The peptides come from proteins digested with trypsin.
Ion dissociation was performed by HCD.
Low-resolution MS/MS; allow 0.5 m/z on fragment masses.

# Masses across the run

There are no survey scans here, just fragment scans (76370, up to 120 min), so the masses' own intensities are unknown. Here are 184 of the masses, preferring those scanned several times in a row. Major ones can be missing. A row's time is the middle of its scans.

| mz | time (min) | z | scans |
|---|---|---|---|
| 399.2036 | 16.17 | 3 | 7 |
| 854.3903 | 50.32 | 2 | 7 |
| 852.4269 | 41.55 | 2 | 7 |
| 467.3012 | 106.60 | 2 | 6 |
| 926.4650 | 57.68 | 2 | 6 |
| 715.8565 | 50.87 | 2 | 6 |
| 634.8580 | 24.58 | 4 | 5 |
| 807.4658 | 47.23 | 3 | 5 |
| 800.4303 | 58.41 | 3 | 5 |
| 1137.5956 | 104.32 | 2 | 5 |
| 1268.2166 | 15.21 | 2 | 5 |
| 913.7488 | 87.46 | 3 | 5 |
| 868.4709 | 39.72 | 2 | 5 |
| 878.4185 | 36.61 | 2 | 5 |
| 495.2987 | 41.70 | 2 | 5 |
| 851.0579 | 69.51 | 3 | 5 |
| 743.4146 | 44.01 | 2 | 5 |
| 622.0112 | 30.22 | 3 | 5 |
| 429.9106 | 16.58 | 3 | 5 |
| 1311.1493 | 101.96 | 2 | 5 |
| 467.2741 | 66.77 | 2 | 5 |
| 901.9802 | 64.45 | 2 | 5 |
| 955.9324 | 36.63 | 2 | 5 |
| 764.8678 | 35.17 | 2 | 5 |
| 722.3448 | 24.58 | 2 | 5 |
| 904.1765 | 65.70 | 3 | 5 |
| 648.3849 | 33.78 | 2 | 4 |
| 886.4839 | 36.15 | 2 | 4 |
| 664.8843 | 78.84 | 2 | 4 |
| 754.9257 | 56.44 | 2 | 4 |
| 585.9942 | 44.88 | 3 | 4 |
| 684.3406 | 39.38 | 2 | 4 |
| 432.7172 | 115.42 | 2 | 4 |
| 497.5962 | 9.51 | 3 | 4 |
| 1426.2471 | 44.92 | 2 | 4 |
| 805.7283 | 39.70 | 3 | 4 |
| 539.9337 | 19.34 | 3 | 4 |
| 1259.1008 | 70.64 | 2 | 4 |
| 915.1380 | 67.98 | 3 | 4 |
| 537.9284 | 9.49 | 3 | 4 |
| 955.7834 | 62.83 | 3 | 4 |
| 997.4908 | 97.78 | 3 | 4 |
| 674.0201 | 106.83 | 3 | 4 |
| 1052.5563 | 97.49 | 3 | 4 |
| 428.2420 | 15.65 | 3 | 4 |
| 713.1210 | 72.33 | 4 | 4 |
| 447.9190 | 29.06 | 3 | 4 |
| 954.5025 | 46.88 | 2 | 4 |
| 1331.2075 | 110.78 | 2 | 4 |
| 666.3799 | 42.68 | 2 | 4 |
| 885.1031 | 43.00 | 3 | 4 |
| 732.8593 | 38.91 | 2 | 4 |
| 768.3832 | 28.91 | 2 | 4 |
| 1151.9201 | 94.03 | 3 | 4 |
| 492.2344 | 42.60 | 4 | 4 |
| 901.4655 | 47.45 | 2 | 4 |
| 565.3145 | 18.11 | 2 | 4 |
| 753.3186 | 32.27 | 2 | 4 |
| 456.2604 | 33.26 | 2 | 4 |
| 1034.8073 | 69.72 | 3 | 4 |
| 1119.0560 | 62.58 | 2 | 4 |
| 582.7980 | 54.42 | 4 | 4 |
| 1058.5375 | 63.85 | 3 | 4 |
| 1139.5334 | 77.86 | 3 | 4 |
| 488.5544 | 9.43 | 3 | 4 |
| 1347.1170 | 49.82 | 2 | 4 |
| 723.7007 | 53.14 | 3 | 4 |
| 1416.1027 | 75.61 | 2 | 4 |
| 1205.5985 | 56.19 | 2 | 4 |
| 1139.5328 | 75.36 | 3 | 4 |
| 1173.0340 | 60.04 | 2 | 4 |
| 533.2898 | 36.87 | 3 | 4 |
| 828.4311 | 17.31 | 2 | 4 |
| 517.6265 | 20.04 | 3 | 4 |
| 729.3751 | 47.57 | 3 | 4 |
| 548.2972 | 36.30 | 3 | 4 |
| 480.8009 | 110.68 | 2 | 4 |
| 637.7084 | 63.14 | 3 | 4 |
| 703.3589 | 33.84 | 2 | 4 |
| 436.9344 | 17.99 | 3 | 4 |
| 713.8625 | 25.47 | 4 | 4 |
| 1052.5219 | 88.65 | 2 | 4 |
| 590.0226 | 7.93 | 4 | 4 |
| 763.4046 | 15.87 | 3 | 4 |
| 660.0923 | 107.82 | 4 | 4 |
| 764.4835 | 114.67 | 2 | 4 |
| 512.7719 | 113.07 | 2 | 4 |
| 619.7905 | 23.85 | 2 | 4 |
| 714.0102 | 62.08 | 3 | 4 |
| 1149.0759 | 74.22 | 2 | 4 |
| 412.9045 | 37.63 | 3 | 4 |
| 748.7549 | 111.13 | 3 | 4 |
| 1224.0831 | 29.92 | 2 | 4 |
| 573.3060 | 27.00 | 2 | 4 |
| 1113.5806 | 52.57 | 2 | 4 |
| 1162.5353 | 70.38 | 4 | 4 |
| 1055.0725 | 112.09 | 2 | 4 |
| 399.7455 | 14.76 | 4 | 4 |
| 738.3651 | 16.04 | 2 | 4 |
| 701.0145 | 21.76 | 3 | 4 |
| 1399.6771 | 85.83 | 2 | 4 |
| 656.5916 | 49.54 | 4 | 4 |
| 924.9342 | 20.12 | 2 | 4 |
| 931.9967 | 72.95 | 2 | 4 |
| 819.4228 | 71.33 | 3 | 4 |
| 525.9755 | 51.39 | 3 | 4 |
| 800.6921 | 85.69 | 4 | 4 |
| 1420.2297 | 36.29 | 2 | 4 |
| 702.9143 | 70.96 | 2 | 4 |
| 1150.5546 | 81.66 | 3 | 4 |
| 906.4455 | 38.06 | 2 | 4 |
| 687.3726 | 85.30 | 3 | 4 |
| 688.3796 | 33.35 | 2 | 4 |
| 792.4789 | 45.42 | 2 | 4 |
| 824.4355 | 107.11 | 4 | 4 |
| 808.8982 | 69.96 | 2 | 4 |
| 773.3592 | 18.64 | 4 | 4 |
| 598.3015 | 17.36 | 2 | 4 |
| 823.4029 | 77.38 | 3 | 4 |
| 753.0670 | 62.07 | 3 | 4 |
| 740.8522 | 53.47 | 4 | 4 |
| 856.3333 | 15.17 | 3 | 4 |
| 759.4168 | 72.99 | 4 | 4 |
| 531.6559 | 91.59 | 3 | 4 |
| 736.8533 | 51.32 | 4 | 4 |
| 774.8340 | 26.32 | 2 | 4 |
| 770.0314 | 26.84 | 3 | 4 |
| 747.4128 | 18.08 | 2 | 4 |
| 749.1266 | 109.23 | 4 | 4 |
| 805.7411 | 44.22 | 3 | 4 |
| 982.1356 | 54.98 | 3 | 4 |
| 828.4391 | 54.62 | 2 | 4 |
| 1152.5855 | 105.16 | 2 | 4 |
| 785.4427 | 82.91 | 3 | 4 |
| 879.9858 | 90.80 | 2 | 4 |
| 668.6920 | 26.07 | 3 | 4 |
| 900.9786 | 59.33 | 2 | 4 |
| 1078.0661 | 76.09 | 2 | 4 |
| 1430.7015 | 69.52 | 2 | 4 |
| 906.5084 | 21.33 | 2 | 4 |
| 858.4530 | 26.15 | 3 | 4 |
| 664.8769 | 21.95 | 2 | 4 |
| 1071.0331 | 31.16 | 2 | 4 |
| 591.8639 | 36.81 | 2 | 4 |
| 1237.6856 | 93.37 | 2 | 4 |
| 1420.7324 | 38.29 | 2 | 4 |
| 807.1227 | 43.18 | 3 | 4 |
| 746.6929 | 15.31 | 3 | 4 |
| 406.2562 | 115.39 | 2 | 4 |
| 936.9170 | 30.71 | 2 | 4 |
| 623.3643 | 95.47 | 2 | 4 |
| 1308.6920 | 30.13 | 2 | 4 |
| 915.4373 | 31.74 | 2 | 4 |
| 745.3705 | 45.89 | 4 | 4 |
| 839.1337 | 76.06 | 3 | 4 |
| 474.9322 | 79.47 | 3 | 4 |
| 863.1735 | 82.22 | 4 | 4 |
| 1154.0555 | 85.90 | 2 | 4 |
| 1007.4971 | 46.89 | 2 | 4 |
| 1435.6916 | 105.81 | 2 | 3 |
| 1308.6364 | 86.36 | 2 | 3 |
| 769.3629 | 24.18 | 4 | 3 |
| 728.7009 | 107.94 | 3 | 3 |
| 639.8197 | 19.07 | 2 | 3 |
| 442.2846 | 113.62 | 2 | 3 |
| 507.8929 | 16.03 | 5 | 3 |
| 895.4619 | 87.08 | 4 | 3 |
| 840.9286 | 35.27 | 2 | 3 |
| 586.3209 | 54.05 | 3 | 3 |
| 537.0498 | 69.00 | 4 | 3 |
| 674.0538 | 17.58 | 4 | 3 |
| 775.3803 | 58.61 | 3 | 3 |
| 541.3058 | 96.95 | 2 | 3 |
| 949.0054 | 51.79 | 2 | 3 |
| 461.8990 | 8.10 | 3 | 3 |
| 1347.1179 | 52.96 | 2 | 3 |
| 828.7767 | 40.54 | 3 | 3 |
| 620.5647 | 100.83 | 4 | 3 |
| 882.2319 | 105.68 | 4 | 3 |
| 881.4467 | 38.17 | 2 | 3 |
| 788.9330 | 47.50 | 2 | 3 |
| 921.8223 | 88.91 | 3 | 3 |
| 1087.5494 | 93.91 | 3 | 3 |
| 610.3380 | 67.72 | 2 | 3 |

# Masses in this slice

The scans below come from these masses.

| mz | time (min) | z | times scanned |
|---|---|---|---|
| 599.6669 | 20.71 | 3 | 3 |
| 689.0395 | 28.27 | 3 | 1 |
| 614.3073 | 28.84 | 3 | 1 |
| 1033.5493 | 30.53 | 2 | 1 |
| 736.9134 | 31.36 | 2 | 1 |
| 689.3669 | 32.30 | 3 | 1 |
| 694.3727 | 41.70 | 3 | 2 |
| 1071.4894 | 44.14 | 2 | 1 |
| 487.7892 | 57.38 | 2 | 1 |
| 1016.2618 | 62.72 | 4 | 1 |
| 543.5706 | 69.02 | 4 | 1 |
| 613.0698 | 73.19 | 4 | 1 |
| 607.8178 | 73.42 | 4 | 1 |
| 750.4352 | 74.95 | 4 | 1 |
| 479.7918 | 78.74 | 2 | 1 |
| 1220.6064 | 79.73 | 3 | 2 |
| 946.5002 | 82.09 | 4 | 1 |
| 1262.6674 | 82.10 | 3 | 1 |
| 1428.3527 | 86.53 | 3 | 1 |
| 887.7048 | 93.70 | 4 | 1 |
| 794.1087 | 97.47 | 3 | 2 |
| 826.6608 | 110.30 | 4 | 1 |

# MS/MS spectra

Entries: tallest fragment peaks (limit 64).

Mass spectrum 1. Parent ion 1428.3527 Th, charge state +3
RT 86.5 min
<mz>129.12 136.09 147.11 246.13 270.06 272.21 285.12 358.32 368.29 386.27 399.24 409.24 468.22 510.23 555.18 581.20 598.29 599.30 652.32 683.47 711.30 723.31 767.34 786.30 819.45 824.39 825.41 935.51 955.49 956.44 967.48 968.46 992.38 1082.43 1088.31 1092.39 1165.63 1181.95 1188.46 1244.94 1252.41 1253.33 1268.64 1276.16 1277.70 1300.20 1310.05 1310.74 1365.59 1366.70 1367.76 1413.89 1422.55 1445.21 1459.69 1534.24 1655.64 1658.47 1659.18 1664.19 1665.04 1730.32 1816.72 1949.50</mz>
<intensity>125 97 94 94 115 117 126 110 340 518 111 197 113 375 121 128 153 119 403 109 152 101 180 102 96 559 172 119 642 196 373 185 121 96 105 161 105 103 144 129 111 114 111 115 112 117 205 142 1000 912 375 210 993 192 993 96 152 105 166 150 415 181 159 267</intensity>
Peak assignments: 147.11 is y1 | 246.13 is y2 | 409.24 is y3 | 510.23 is y4 | 652.32 is y6 | 767.34 is y7 | 967.48 is y9 | 1082.43 is y10 | 1268.64 is y11 | 1365.59 is y12 | 683.47 is y12 2+ | 1092.39 is y19 2+ | 1665.04 is y30 2+ | 1730.32 is y31 2+ | 1949.50 is y35 2+ | 285.12 is b3 | 386.27 is b4 | 598.29 is b6 | 711.30 is b7 | 824.39 is b8 | 955.49 is b9 | 1188.46 is b22 2+ | 1253.33 is b23 2+ | 1310.74 is b24 2+ | 1459.69 is b27 2+ | 1659.18 is b30 2+ | 1816.72 is b33 2+ | 129.12 is y1-H2O | 581.20 is y5 or b6-NH3 | 1300.20 is y23 2+ or y35 3+ | 1422.55 is prec-H2O 3+ | 136.09 is imm. Y | 825.41 is b8 isotope | 956.44 is b9 isotope | 968.46 is y9 isotope | 1366.70 is y12 isotope
Putative peptide: KGVTPDIIMPTGN[Deamidated]EETETGEKFEDNALPWDSIDAATYVK, uncertain; KGVTPDIIMPTGNEETETGEKFEDN[Deamidated]ALPWDSIDAATYVK, outside chance
These differ only in where the modification sits.

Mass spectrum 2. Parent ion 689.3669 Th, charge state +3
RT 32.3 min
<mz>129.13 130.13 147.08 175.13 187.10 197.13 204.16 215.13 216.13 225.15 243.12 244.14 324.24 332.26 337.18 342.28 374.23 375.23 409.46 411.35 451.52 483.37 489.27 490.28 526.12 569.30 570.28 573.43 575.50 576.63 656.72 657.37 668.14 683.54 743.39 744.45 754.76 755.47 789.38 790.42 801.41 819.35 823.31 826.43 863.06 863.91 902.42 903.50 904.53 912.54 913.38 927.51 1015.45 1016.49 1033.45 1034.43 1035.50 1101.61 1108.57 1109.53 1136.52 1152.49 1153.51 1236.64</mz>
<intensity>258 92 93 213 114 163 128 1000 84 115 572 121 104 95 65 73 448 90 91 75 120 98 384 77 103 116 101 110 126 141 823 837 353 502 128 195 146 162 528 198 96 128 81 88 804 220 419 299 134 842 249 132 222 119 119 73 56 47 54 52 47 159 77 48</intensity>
Peak assignments: 175.13 is y1 | 374.23 is y3 | 489.27 is y4 | 789.38 is y7 | 902.42 is y8 | 1015.45 is y9 | 1152.49 is y10 | 754.76 is y13 2+ | 819.35 is y14 2+ | 863.06 is y15 2+ | 912.54 is y16 2+ | 243.12 is b2 | 342.28 is b3 | 526.12 is b9 2+ | 668.14 is b12 2+ | 225.15 is b2-H2O | 324.24 is b3-H2O | 411.35 is b4-H2O | 215.13 is a2 | 683.54 is prec-H2O 3+ | 375.23 is y3 isotope | 490.28 is y4 isotope | 790.42 is y7 isotope | 903.50 is y8 isotope | 1016.49 is y9 isotope | 1153.51 is y10 isotope
Putative peptide: EIVSELDKHIIGQDN[Deamidated]AKR, secure

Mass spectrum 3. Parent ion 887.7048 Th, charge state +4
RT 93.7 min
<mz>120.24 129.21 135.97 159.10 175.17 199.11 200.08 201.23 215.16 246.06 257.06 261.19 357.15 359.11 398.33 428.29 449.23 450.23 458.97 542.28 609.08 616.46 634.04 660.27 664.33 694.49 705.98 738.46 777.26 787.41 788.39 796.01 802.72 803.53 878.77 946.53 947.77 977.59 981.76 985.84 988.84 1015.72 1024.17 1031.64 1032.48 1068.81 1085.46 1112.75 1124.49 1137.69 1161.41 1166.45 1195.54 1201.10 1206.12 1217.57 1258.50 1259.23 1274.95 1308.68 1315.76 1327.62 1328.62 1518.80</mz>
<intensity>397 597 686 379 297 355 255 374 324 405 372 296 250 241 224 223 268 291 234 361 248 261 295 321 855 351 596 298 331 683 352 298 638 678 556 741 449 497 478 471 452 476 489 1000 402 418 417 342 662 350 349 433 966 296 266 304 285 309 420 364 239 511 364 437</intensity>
Peak assignments: no ion series assigned
Putative peptide: unassigned

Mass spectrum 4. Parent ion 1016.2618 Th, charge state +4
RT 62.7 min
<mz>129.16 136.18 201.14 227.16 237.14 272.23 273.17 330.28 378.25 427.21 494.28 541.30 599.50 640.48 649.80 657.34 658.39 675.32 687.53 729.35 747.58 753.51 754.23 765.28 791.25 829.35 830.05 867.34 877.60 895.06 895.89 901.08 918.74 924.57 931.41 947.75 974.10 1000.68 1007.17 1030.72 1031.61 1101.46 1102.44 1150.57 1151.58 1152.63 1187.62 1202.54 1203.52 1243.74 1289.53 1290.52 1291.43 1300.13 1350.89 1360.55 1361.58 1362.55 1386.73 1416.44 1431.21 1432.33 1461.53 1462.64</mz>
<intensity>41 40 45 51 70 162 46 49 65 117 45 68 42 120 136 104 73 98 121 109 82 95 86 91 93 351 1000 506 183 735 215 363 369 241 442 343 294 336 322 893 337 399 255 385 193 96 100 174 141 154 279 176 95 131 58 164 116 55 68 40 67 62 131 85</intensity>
Peak assignments: 378.25 is y4 | 541.30 is y5 | 729.35 is y7 | 931.41 is y9 | 1101.46 is y11 | 1202.54 is y12 | 1289.53 is y13 | 1360.55 is y14 | 1461.53 is y15 | 1007.17 is y29 3+ | 201.14 is b2 | 974.10 is b17 2+ | 1030.72 is b18 2+ | 753.51 is b20 3+ | 791.25 is b21 3+ | 1243.74 is b22 2+ | 829.35 is b22 3+ | 1300.13 is b23 2+ | 867.34 is b23 3+ | 1350.89 is b24 2+ | 901.08 is b24 3+ | 924.57 is b25 3+ | 129.16 is y1-H2O | 427.21 is b4-NH3 | 136.18 is imm. Y | 1102.44 is y11 isotope | 1203.52 is y12 isotope | 1290.52 is y13 isotope | 1361.58 is y14 isotope | 1462.64 is y15 isotope
Putative peptide: LSQDLAREQIRQAQDGHLPTLDLTASTGISDTSYSGSK at M+2, probable

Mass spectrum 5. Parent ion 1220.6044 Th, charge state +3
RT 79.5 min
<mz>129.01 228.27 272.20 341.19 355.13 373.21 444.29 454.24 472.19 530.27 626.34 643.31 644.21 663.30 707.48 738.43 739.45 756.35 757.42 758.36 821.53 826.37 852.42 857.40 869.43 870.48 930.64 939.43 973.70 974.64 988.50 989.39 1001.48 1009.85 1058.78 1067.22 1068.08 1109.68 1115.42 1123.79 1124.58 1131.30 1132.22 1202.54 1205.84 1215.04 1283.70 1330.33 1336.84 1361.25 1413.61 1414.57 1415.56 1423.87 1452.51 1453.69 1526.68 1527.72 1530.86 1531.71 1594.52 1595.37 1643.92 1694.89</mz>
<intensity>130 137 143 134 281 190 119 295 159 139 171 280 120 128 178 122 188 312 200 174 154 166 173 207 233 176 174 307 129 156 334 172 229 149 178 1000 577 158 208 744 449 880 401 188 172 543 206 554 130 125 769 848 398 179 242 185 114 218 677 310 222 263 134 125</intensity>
Peak assignments: 663.30 is y6 | 826.37 is y7 | 939.43 is y8 | 1413.61 is y12 | 707.48 is y12 2+ | 1526.68 is y13 | 821.53 is y14 2+ | 1067.22 is y19 2+ | 1330.33 is y24 2+ | 1530.86 is y28 2+ | 1594.52 is y29 2+ | 1694.89 is y31 2+ | 272.20 is b3 | 373.21 is b4 | 472.19 is b5 | 1001.48 is b10 | 1527.72 is b15 | 974.64 is b19 2+ | 1361.25 is b26 2+ | 355.13 is b4-H2O | 454.24 is b5-H2O | 869.43 is b9-NH3 or b25 3+ | 1009.85 is b20 2+ or y18 2+ | 1123.79 is b22 2+ or b32-H2O 3+ | 1414.57 is y12 isotope
Putative peptide: TGITVKGTQDARELGN[Deamidated]AFSADIPDFDLYSSNTVR, uncertain; TGITVKGTQ[Deamidated]DARELGNAFSADIPDFDLYSSNTVR, outside chance; TGITVKGTQDARELGNAFSADIPDFDLYSSNTVR at M+1, outside chance

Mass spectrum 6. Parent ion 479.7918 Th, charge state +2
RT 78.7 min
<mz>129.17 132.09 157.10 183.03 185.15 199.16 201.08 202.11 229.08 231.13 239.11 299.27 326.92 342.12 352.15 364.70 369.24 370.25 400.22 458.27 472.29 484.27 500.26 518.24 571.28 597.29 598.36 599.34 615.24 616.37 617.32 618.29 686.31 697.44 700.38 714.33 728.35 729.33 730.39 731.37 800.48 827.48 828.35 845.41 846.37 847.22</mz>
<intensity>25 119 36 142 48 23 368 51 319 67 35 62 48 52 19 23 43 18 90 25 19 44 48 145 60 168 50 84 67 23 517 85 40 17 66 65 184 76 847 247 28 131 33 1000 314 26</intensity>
Peak assignments: 132.09 is y1 | 231.13 is y2 | 518.24 is y4 | 617.32 is y5 | 730.39 is y6 | 845.41 is y7 | 229.08 is b2 | 342.12 is b3 | 597.29 is b5 | 728.35 is b6 | 827.48 is b7 | 500.26 is y4-H2O | 599.34 is y5-H2O | 201.08 is a2 | 700.38 is a6 | 598.36 is b5 isotope | 618.29 is y5 isotope | 729.33 is b6 isotope | 731.37 is y6 isotope | 846.37 is y7 isotope
Putative peptide: IDIVRMVL, secure

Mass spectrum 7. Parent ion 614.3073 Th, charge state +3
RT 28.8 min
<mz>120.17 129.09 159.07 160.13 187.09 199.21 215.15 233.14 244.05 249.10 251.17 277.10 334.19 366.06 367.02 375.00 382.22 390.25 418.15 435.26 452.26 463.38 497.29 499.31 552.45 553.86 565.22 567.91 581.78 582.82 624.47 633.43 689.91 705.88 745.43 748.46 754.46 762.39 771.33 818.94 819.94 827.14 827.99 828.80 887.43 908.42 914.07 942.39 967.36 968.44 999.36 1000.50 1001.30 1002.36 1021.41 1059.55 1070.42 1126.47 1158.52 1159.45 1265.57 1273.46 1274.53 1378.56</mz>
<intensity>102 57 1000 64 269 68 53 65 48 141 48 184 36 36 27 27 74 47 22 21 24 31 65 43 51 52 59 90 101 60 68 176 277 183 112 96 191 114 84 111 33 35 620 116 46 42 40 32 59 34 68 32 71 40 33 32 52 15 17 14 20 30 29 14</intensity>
Peak assignments: 382.22 is y3 | 497.29 is y4 | 249.10 is y4 2+ | 771.33 is y6 | 908.42 is y7 | 1265.57 is y10 | 633.43 is y10 2+ | 1378.56 is y11 | 689.91 is y11 2+ | 754.46 is y12 2+ | 827.99 is y13 2+ | 187.09 is b2 | 334.19 is b3 | 463.38 is b4 | 1070.42 is b9 | 745.43 is y12-H2O 2+ | 818.94 is y13-H2O 2+ | 159.07 is a2 | 120.17 is imm. F
Putative peptide: SVFELTQQHHHDHLI, secure

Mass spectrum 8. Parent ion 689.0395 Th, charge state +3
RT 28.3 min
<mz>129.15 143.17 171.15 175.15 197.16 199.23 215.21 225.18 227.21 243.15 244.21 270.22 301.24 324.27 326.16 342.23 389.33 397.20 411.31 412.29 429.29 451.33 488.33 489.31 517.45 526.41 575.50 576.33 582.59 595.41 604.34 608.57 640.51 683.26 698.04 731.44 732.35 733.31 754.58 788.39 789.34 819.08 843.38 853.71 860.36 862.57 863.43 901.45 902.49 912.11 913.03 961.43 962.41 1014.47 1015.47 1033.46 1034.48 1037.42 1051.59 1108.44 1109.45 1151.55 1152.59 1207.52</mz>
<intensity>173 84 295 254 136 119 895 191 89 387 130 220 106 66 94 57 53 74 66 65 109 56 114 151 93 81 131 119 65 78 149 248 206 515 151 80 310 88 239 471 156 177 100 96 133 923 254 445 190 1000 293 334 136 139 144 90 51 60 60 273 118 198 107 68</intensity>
Relative to scan 2, this peptide measures about 0.98 Da lighter. Recurring here: that scan's b2, b3, b9 2+, y1, y13 2+, y14 2+, y15 2+ and y16 2+.
Peak assignments: 175.15 is y1 | 488.33 is y4 | 731.44 is y6 | 788.39 is y7 | 901.45 is y8 | 451.33 is y8 2+ | 1014.47 is y9 | 1151.55 is y10 | 640.51 is y11 2+ | 698.04 is y12 2+ | 754.58 is y13 2+ | 819.08 is y14 2+ | 862.57 is y15 2+ | 575.50 is y15 3+ | 912.11 is y16 2+ | 608.57 is y16 3+ | 243.15 is b2 | 342.23 is b3 | 429.29 is b4 | 1051.59 is b9 | 526.41 is b9 2+ | 732.35 is b13 2+ | 225.18 is b2-H2O | 324.27 is b3-H2O | 411.31 is b4-H2O | 517.45 is b9-H2O 2+ | 215.21 is a2 | 683.26 is prec-H2O 3+ | 902.49 is y8 isotope | 1152.59 is y10 isotope
Putative peptide: EIVSELDKHIIGQDNAKR, secure

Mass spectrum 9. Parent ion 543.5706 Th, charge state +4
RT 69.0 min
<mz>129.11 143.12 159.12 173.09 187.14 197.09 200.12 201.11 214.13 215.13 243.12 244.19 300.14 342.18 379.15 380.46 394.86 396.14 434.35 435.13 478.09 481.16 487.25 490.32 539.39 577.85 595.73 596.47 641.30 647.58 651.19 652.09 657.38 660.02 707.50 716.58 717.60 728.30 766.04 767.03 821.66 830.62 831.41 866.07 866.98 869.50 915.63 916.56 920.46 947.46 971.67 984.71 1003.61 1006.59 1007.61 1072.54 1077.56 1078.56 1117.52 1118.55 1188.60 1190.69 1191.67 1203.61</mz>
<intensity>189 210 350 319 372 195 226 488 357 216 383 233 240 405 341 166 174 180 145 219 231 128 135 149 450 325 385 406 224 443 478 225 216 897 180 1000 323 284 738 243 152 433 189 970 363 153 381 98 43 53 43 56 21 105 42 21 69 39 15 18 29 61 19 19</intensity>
Peak assignments: 869.50 is y7 | 1006.59 is y8 | 1190.69 is y10 | 595.73 is y10 2+ | 660.02 is y11 2+ | 716.58 is y12 2+ | 478.09 is y12 3+ | 766.04 is y13 2+ | 830.62 is y14 2+ | 866.07 is y15 2+ | 577.85 is y15 3+ | 915.63 is y16 2+ | 214.13 is b2 | 342.18 is b3 | 641.30 is b6 | 129.11 is y1-H2O | 707.50 is y12-H2O 2+ | 821.66 is y14-H2O 2+ | 197.09 is b2-NH3 | 1007.61 is y8 isotope | 1191.67 is y10 isotope
Putative peptide: VNQVAEVLQLAHLLDRKPK, secure

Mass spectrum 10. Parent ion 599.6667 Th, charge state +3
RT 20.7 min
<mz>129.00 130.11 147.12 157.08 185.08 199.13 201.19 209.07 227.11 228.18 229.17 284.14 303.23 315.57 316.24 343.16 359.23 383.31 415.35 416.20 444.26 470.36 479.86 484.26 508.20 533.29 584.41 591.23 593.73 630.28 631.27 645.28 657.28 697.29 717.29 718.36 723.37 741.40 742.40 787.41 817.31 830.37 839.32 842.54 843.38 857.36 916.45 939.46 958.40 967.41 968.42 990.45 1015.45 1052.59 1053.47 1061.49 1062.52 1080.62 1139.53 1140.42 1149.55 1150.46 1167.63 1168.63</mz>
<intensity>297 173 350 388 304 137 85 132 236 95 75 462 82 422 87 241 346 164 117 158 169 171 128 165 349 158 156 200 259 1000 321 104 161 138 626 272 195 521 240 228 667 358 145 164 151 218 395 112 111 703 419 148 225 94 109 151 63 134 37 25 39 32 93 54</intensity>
Peak assignments: 147.12 is y1 | 303.23 is y2 | 533.29 is y4 | 630.28 is y5 | 315.57 is y5 2+ | 717.29 is y6 | 359.23 is y6 2+ | 830.37 is y7 | 842.54 is y15 2+ | 185.08 is b2 | 741.40 is b7 | 967.41 is b9 | 484.26 is b9 2+ | 1080.62 is b10 | 1167.63 is b11 | 584.41 is b11 2+ | 129.00 is y1-H2O | 723.37 is b7-H2O | 1149.55 is b11-H2O | 157.08 is a2 | 593.73 is prec-H2O 3+ | 631.27 is y5 isotope | 718.36 is y6 isotope | 968.42 is b9 isotope | 1150.46 is b11-H2O isotope | 1168.63 is b11 isotope
Putative peptide: LAERLGTPELSPTERK, secure

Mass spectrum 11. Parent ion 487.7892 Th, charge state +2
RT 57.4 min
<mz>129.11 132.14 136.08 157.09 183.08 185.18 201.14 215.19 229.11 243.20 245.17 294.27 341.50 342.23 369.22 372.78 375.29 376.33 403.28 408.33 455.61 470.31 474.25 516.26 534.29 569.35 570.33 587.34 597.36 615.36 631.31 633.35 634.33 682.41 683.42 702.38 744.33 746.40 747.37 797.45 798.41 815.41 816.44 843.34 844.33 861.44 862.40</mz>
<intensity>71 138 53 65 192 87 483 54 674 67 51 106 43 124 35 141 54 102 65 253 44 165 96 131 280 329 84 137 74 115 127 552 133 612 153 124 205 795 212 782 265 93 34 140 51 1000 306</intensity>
Against scan 6, the neutral mass is about 15.99 Da heavier. The peaks in common include scan 6's b2, b3, b5 and y1. Moved by the same mass: scan 6's b6 to 744.33, y4 to 534.29, y5 to 633.35, y6 to 746.40, y7 to 861.44.
Peak assignments: 132.14 is y1 | 534.29 is y4 | 633.35 is y5 | 746.40 is y6 | 861.44 is y7 | 229.11 is b2 | 342.23 is b3 | 597.36 is b5 | 744.33 is b6 | 372.78 is b6 2+ | 516.26 is y4-H2O | 615.36 is y5-H2O | 201.14 is a2 | 815.41 is a7 | 634.33 is y5 isotope | 747.37 is y6 isotope | 862.40 is y7 isotope
Putative peptide: IDIVRM[Oxidation]VL, secure

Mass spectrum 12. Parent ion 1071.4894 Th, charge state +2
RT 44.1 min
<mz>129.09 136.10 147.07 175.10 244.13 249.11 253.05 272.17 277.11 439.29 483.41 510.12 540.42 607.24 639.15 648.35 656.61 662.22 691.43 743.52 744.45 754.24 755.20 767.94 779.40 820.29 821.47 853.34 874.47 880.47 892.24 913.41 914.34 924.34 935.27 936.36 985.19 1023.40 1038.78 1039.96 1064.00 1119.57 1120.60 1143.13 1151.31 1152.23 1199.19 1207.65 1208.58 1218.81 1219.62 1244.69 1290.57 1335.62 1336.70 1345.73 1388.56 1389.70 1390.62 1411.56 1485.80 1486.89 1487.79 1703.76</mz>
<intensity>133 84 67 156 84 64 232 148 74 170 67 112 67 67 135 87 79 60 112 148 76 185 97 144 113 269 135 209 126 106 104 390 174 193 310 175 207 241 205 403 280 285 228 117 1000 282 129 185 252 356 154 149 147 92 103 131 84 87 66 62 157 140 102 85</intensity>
Peak assignments: 175.10 is y1 | 272.17 is y2 | 691.43 is y5 | 820.29 is y6 | 935.27 is y7 | 1119.57 is y9 | 1218.81 is y10 | 1388.56 is y12 | 1703.76 is y15 | 253.05 is b2 | 510.12 is b5 | 639.15 is b6 | 754.24 is b7 | 853.34 is b8 | 924.34 is b9 | 1023.40 is b10 | 1207.65 is b12 | 1485.80 is y13-H2O | 743.52 is y13-H2O 2+ | 136.10 is imm. Y | 755.20 is b7 isotope | 821.47 is y6 isotope | 936.36 is y7 isotope | 1120.60 is y9 isotope | 1219.62 is y10 isotope | 1389.70 is y12 isotope | 1486.89 is y13-H2O isotope
Putative peptide: HDGEAEDVAVALN[Deamidated]EQYQPR, probable

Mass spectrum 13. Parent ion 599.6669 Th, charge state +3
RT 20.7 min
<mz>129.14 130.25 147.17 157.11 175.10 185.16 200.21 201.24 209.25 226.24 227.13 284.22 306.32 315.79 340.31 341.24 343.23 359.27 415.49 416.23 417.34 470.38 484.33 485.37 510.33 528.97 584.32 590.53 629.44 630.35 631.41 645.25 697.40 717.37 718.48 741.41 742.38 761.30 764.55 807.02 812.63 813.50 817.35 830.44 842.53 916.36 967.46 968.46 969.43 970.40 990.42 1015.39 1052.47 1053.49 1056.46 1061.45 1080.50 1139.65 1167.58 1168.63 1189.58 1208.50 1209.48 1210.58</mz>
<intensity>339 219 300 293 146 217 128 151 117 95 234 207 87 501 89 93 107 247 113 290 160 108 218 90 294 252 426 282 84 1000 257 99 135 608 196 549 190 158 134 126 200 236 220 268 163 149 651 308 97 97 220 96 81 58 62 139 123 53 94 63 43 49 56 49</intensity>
Same precursor as scan 10 and at about the same time. The peaks in common include that scan's b11 2+, y1, y5, y5 2+, y6, y6 2+, y7 and y15 2+.
Peak assignments: 147.17 is y1 | 630.35 is y5 | 315.79 is y5 2+ | 717.37 is y6 | 359.27 is y6 2+ | 830.44 is y7 | 1056.46 is y9 | 528.97 is y9 2+ | 807.02 is y14 2+ | 842.53 is y15 2+ | 185.16 is b2 | 470.38 is b4 | 741.41 is b7 | 967.46 is b9 | 484.33 is b9 2+ | 1080.50 is b10 | 1167.58 is b11 | 584.32 is b11 2+ | 129.14 is y1-H2O | 157.11 is a2 | 631.41 is y5 isotope | 718.48 is y6 isotope | 968.46 is b9 isotope | 1168.63 is b11 isotope
Putative peptide: LAERLGTPELSPTERK, secure

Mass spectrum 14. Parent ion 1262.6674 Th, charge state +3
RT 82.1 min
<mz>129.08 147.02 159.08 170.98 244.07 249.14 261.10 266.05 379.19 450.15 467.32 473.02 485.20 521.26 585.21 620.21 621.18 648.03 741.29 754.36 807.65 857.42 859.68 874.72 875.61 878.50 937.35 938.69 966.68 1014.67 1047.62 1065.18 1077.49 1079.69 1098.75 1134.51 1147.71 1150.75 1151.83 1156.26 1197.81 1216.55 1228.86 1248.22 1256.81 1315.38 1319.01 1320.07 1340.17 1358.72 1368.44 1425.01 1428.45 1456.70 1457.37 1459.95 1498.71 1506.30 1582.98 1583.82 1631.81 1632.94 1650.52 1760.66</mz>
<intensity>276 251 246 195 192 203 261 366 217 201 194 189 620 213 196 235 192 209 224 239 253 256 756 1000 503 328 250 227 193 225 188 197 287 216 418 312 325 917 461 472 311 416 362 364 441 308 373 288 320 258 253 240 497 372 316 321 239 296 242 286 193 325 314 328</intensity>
Peak assignments: 147.02 is y1 | 244.07 is y2 | 485.20 is y5 | 1147.71 is y12 | 1631.81 is y32 2+ | 266.05 is b2 | 379.19 is b3 | 450.15 is b4 | 521.26 is b5 | 261.10 is b5 2+ | 620.21 is b6 | 937.35 is b9 | 741.29 is b15 2+ | 1197.81 is b23 2+ | 1319.01 is b25 2+ | 129.08 is y1-H2O | 467.32 is y5-H2O | 249.14 is b2-NH3
Putative peptide: HQIAAVGLFLGDGDSVKVTQLDEELGHVGLAQPGSPK at M+3, probable

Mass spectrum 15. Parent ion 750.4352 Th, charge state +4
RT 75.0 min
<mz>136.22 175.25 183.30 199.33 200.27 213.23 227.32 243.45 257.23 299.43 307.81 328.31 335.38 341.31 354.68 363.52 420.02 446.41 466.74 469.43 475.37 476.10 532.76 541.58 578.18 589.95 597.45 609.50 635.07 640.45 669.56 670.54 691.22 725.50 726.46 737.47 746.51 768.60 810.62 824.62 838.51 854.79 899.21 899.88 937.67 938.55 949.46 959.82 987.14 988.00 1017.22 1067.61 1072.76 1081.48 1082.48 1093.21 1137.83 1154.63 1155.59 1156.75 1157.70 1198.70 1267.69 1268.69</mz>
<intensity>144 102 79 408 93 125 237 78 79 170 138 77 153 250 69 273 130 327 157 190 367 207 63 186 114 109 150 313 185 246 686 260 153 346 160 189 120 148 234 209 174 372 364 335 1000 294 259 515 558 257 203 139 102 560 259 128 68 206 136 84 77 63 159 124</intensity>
Peak assignments: 175.25 is y1 | 669.56 is y6 | 335.38 is y6 2+ | 768.60 is y7 | 1067.61 is y10 | 1154.63 is y11 | 578.18 is y11 2+ | 1267.69 is y12 | 691.22 is y13 2+ | 854.79 is y16 2+ | 959.82 is y18 2+ | 640.45 is y18 3+ | 341.31 is b3 | 469.43 is b4 | 597.45 is b5 | 299.43 is b5 2+ | 725.50 is b6 | 363.52 is b6 2+ | 838.51 is b7 | 420.02 is b7 2+ | 541.58 is b9 2+ | 589.95 is b10 2+ | 1081.48 is y20 2+ or b9 | 670.54 is y6 isotope | 726.46 is b6 isotope | 1155.59 is y11 isotope | 1268.69 is y12 isotope
Putative peptide: RAIQQQIENPLAQQILSGELVPGKVIR, secure

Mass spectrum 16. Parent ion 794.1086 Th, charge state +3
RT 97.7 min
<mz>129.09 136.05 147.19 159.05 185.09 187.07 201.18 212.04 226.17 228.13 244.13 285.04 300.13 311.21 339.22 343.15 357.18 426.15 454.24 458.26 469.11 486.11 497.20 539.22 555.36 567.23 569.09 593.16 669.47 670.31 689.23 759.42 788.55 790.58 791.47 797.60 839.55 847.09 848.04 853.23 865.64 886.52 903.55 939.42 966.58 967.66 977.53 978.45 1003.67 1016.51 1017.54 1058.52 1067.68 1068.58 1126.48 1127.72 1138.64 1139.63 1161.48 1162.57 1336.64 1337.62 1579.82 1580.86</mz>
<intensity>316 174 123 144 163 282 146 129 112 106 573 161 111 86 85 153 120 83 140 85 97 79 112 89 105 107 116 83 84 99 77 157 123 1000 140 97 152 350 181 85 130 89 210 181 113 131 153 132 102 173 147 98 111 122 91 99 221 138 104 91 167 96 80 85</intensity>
Peak assignments: 147.19 is y1 | 244.13 is y2 | 357.18 is y3 | 454.24 is y4 | 567.23 is y5 | 966.58 is y9 | 1067.68 is y10 | 1138.64 is y11 | 1579.82 is y15 | 790.58 is y15 2+ | 847.09 is y16 2+ | 903.55 is y17 2+ | 939.42 is y18 2+ | 669.47 is y19 3+ | 187.07 is b2 | 129.09 is y1-H2O | 226.17 is y2-H2O | 339.22 is y3-H2O | 486.11 is b5-H2O | 670.31 is b7-H2O | 159.05 is a2 | 1003.67 is y19 2+ or b20-H2O 2+ | 1139.63 is y11 isotope | 1580.86 is y15 isotope
Putative peptide: GESTEALLPNMVATSLAKLPIPK, secure

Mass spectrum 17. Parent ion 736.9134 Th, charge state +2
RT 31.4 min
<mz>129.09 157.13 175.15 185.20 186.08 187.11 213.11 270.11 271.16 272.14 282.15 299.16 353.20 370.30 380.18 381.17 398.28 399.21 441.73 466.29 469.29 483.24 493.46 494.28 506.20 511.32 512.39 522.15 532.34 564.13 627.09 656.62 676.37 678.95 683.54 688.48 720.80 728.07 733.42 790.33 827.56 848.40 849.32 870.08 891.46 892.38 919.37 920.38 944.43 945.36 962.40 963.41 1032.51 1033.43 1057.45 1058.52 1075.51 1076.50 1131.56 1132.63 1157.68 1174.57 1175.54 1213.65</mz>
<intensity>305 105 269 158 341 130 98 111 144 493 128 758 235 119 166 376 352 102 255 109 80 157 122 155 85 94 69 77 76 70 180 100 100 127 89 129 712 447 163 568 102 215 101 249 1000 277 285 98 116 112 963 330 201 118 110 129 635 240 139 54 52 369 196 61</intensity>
Peak assignments: 175.15 is y1 | 532.34 is y4 | 676.37 is y6 | 733.42 is y7 | 790.33 is y8 | 891.46 is y9 | 962.40 is y10 | 1075.51 is y11 | 1174.57 is y12 | 186.08 is b2 | 299.16 is b3 | 398.28 is b4 | 511.32 is b5 | 683.54 is b7 | 157.13 is y1-H2O | 944.43 is y10-H2O | 1058.52 is y11-NH3 | 1157.68 is y12-NH3 | 282.15 is b3-NH3 | 380.18 is b4-H2O | 381.17 is b4-NH3 | 493.46 is b5-H2O | 494.28 is b5-NH3 | 564.13 is b6-H2O | 271.16 is a3 | 370.30 is a4 | 483.24 is a5 | 728.07 is prec-H2O 2+ | 399.21 is b4 isotope | 892.38 is y9 isotope | 963.41 is y10 isotope | 1076.50 is y11 isotope | 1175.54 is y12 isotope
Putative peptide: QGIVLATGGGSVK[Carbamyl]SR, probable

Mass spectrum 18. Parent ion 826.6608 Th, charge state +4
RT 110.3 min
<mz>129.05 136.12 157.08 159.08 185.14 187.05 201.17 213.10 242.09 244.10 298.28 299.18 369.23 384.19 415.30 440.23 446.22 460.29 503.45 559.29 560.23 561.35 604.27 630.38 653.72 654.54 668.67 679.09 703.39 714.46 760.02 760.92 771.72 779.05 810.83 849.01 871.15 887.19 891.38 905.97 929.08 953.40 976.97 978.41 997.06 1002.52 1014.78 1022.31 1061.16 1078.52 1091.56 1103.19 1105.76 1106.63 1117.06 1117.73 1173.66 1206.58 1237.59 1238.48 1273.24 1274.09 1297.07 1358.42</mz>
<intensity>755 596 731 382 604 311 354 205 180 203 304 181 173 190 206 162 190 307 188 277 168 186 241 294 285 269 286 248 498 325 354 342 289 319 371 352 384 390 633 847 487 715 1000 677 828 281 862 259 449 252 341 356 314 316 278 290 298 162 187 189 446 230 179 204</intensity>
Peak assignments: 446.22 is y4 | 561.35 is y5 | 891.38 is y8 | 978.41 is y9 | 1091.56 is y10 | 185.14 is b2 | 503.45 is b9 2+ | 653.72 is b12 2+ | 703.39 is b13 2+ | 760.02 is b14 2+ | 714.46 is b20 3+ | 1206.58 is b23 2+ | 953.40 is b27 3+ | 157.08 is a2 or y1-H2O | 604.27 is b6-H2O or b11 2+ | 159.08 is imm. W
Putative peptide: ALRGHSHFVSDVVISSDGQ[Deamidated]FALSGSWDGTLR at M+1, favoured; ALRGHSHFVSDVVISSDGQFALSGSWDGTLR at M+2, outside chance
The extra dalton could be deamidation or an isotope peak.

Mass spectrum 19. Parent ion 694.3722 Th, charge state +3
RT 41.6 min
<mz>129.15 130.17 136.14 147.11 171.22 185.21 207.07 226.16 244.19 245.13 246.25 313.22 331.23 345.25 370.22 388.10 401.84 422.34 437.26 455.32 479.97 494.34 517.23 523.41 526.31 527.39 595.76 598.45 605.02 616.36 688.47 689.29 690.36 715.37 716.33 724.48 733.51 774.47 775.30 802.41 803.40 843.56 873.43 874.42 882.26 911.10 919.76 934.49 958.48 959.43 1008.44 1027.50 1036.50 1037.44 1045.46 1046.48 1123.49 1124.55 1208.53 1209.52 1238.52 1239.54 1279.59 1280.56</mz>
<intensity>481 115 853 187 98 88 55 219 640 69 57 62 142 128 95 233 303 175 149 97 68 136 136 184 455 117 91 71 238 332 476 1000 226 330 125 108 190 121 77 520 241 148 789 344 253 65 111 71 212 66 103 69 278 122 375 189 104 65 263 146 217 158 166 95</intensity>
Peak assignments: 147.11 is y1 | 244.19 is y2 | 331.23 is y3 | 388.10 is y4 | 517.23 is y5 | 616.36 is y6 | 715.37 is y7 | 843.56 is y8 | 422.34 is y8 2+ | 958.48 is y9 | 479.97 is y9 2+ | 1045.46 is y10 | 523.41 is y10 2+ | 1208.53 is y11 | 605.02 is y11 2+ | 1279.59 is y12 | 455.32 is b4 | 526.31 is b5 | 689.29 is b6 | 345.25 is b6 2+ | 802.41 is b7 | 401.84 is b7 2+ | 873.43 is b8 | 1036.50 is b9 | 1123.49 is b10 | 1238.52 is b11 | 733.51 is b13 2+ | 919.76 is b17 2+ | 226.16 is y2-H2O | 313.22 is y3-H2O | 370.22 is y4-H2O | 1027.50 is y10-H2O | 595.76 is y11-H2O 2+ | 724.48 is b13-H2O 2+ | 129.15 is a1 | 437.26 is b8 2+ or b4-H2O | 688.47 is prec-H2O 3+ | 527.39 is b5 isotope | 690.36 is b6 isotope | 716.33 is y7 isotope | 803.40 is b7 isotope | 874.42 is b8 isotope | 959.43 is y9 isotope | 1037.44 is b9 isotope | 1046.48 is y10 isotope | 1124.55 is b10 isotope | 1209.52 is y11 isotope | 1239.54 is b11 isotope | 1280.56 is y12 isotope
Putative peptide: RNALAYLAYSDKVVEGSPK, secure

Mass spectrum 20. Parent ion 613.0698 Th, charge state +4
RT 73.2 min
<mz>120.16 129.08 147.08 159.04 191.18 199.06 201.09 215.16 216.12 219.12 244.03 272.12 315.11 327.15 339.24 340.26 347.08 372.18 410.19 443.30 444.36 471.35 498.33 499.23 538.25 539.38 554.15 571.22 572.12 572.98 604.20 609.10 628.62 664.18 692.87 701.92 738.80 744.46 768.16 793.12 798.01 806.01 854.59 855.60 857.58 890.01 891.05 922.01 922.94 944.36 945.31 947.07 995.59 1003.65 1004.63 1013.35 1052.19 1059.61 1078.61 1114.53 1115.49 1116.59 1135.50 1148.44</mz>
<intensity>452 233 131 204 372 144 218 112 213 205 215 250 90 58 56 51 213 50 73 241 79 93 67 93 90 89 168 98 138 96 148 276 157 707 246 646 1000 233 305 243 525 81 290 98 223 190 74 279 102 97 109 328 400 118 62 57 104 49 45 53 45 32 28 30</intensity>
Peak assignments: 147.08 is y1 | 347.08 is y3 | 1078.61 is y9 | 604.20 is y10 2+ | 798.01 is y13 2+ | 854.59 is y14 2+ | 890.01 is y15 2+ | 947.07 is y16 2+ | 1003.65 is y17 2+ | 244.03 is b2 | 315.11 is b3 | 995.59 is b17 2+ | 664.18 is b17 3+ | 1052.19 is b18 2+ | 701.92 is b18 3+ | 129.08 is y1-H2O | 443.30 is y4-NH3 | 922.01 is b16-H2O 2+ | 216.12 is a2 | 120.16 is imm. F | 159.04 is imm. W
Putative peptide: NEAELNALWDSKVKFDELSLK, secure

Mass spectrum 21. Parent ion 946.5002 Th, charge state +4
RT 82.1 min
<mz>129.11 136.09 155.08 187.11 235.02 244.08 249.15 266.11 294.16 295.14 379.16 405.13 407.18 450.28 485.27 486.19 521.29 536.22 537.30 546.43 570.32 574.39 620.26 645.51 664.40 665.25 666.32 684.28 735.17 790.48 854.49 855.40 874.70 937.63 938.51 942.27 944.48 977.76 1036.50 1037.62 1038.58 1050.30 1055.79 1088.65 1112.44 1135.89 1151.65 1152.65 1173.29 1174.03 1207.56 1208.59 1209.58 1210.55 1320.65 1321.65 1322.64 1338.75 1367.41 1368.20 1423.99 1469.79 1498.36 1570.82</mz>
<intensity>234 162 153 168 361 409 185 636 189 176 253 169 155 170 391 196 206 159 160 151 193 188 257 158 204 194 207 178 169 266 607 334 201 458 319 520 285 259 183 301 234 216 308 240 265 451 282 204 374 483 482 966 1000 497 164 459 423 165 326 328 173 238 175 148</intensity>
Peak assignments: 244.08 is y2 | 485.27 is y5 | 684.28 is y7 | 854.49 is y9 | 574.39 is y12 2+ | 735.17 is y21 3+ | 1151.65 is y22 2+ | 1367.41 is y27 2+ | 1423.99 is y28 2+ | 1036.50 is y30 3+ | 1135.89 is y34 3+ | 1173.29 is y35 3+ | 266.11 is b2 | 379.16 is b3 | 450.28 is b4 | 521.29 is b5 | 620.26 is b6 | 790.48 is b8 | 937.63 is b9 | 944.48 is b27 3+ | 129.11 is y1-H2O | 666.32 is y7-H2O | 249.15 is b2-NH3 | 942.27 is prec-H2O 4+ | 855.40 is y9 isotope | 938.51 is b9 isotope
Putative peptide: HQIAAVGLFLGDGDSVKVTQLDEELGHVGLAQPGSPK, secure

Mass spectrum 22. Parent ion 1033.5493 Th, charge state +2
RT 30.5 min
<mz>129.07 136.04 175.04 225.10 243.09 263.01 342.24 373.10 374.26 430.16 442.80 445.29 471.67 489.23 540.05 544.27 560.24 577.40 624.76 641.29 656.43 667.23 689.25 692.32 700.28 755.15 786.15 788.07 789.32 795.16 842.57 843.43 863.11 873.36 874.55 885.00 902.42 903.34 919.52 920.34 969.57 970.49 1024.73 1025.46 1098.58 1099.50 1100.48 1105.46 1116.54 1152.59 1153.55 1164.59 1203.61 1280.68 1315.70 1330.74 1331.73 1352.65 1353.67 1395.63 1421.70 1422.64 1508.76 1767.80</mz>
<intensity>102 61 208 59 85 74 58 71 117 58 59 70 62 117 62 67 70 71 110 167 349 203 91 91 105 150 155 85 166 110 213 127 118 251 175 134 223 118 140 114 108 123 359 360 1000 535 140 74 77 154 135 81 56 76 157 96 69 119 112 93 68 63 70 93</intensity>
The same neutral mass as scan 2, in a different charge state, but 2 min earlier. Shared peaks include scan 2's y1, y3, y4, y7, y8, y10, y13 2+ and y15 2+.
Peak assignments: 175.04 is y1 | 374.26 is y3 | 489.23 is y4 | 789.32 is y7 | 902.42 is y8 | 1152.59 is y10 | 1280.68 is y11 | 641.29 is y11 2+ | 1395.63 is y12 | 1508.76 is y13 | 755.15 is y13 2+ | 863.11 is y15 2+ | 243.09 is b2 | 342.24 is b3 | 1164.59 is b10 | 225.10 is b2-H2O | 1024.73 is prec-H2O 2+ | 1025.46 is prec-NH3 2+ | 903.34 is y8 isotope | 1153.55 is y10 isotope
Putative peptide: EIVSELDKHIIGQDN[Deamidated]AKR, probable

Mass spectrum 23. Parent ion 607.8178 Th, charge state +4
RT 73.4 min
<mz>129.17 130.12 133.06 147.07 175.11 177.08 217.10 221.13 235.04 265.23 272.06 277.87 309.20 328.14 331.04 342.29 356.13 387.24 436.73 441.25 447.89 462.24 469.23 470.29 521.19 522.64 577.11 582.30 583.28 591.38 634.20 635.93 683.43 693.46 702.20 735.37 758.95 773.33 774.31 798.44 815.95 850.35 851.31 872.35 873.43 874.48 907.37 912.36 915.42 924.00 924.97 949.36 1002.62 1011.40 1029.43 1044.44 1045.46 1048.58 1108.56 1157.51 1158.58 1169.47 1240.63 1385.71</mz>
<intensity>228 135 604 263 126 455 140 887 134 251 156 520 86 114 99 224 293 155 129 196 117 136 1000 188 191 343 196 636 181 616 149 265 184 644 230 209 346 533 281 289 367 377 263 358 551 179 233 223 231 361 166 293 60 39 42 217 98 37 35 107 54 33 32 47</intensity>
Peak assignments: 147.07 is y1 | 462.24 is y4 | 577.11 is y5 | 907.37 is y8 | 1044.44 is y9 | 1157.51 is y10 | 635.93 is y11 2+ | 1385.71 is y12 | 693.46 is y12 2+ | 758.95 is y13 2+ | 815.95 is y14 2+ | 873.43 is y15 2+ | 924.00 is y16 2+ | 356.13 is b3 | 469.23 is b4 | 235.04 is b4 2+ | 582.30 is b5 | 683.43 is b6 | 342.29 is b6 2+ | 798.44 is b7 | 912.36 is b8 | 1011.40 is b18-NH3 2+ | 328.14 is a3 | 441.25 is a4 | 522.64 is y9 2+ or b9 2+ | 915.42 is y16-NH3 2+ or y16-H2O 2+ | 470.29 is b4 isotope | 583.28 is b5 isotope | 1045.46 is y9 isotope
Putative peptide: ARQLLTDNMDILHAMKDALMK, secure

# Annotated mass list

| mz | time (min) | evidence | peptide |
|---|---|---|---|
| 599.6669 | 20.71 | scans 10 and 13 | LAERLGTPELSPTERK |
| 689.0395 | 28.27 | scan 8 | EIVSELDKHIIGQDNAKR |
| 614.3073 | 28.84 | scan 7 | SVFELTQQHHHDHLI |
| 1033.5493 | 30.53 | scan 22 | EIVSELDKHIIGQDN[Deamidated]AKR |
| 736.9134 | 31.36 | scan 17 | QGIVLATGGGSVK[Carbamyl]SR |
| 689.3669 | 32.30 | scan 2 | EIVSELDKHIIGQDN[Deamidated]AKR |
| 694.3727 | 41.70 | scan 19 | RNALAYLAYSDKVVEGSPK |
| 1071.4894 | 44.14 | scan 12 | HDGEAEDVAVALN[Deamidated]EQYQPR |
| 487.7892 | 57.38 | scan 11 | IDIVRM[Oxidation]VL |
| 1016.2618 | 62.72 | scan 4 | LSQDLAREQIRQAQDGHLPTLDLTASTGISDTSYSGSK at M+2 |
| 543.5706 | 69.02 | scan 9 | VNQVAEVLQLAHLLDRKPK |
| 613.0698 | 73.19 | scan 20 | NEAELNALWDSKVKFDELSLK |
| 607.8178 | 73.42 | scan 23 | ARQLLTDNMDILHAMKDALMK |
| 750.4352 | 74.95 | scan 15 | RAIQQQIENPLAQQILSGELVPGKVIR |
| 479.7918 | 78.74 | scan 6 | IDIVRMVL |
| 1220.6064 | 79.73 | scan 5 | TGITVKGTQDARELGN[Deamidated]AFSADIPDFDLYSSNTVR (only a guess) |
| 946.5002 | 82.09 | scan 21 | HQIAAVGLFLGDGDSVKVTQLDEELGHVGLAQPGSPK |
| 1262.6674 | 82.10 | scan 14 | HQIAAVGLFLGDGDSVKVTQLDEELGHVGLAQPGSPK at M+3 |
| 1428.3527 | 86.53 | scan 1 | KGVTPDIIMPTGN[Deamidated]EETETGEKFEDNALPWDSIDAATYVK (uncertain) |
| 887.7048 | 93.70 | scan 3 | no label |
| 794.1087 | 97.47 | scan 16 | GESTEALLPNMVATSLAKLPIPK |
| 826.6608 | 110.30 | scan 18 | ALRGHSHFVSDVVISSDGQ[Deamidated]FALSGSWDGTLR at M+1 (uncertain) |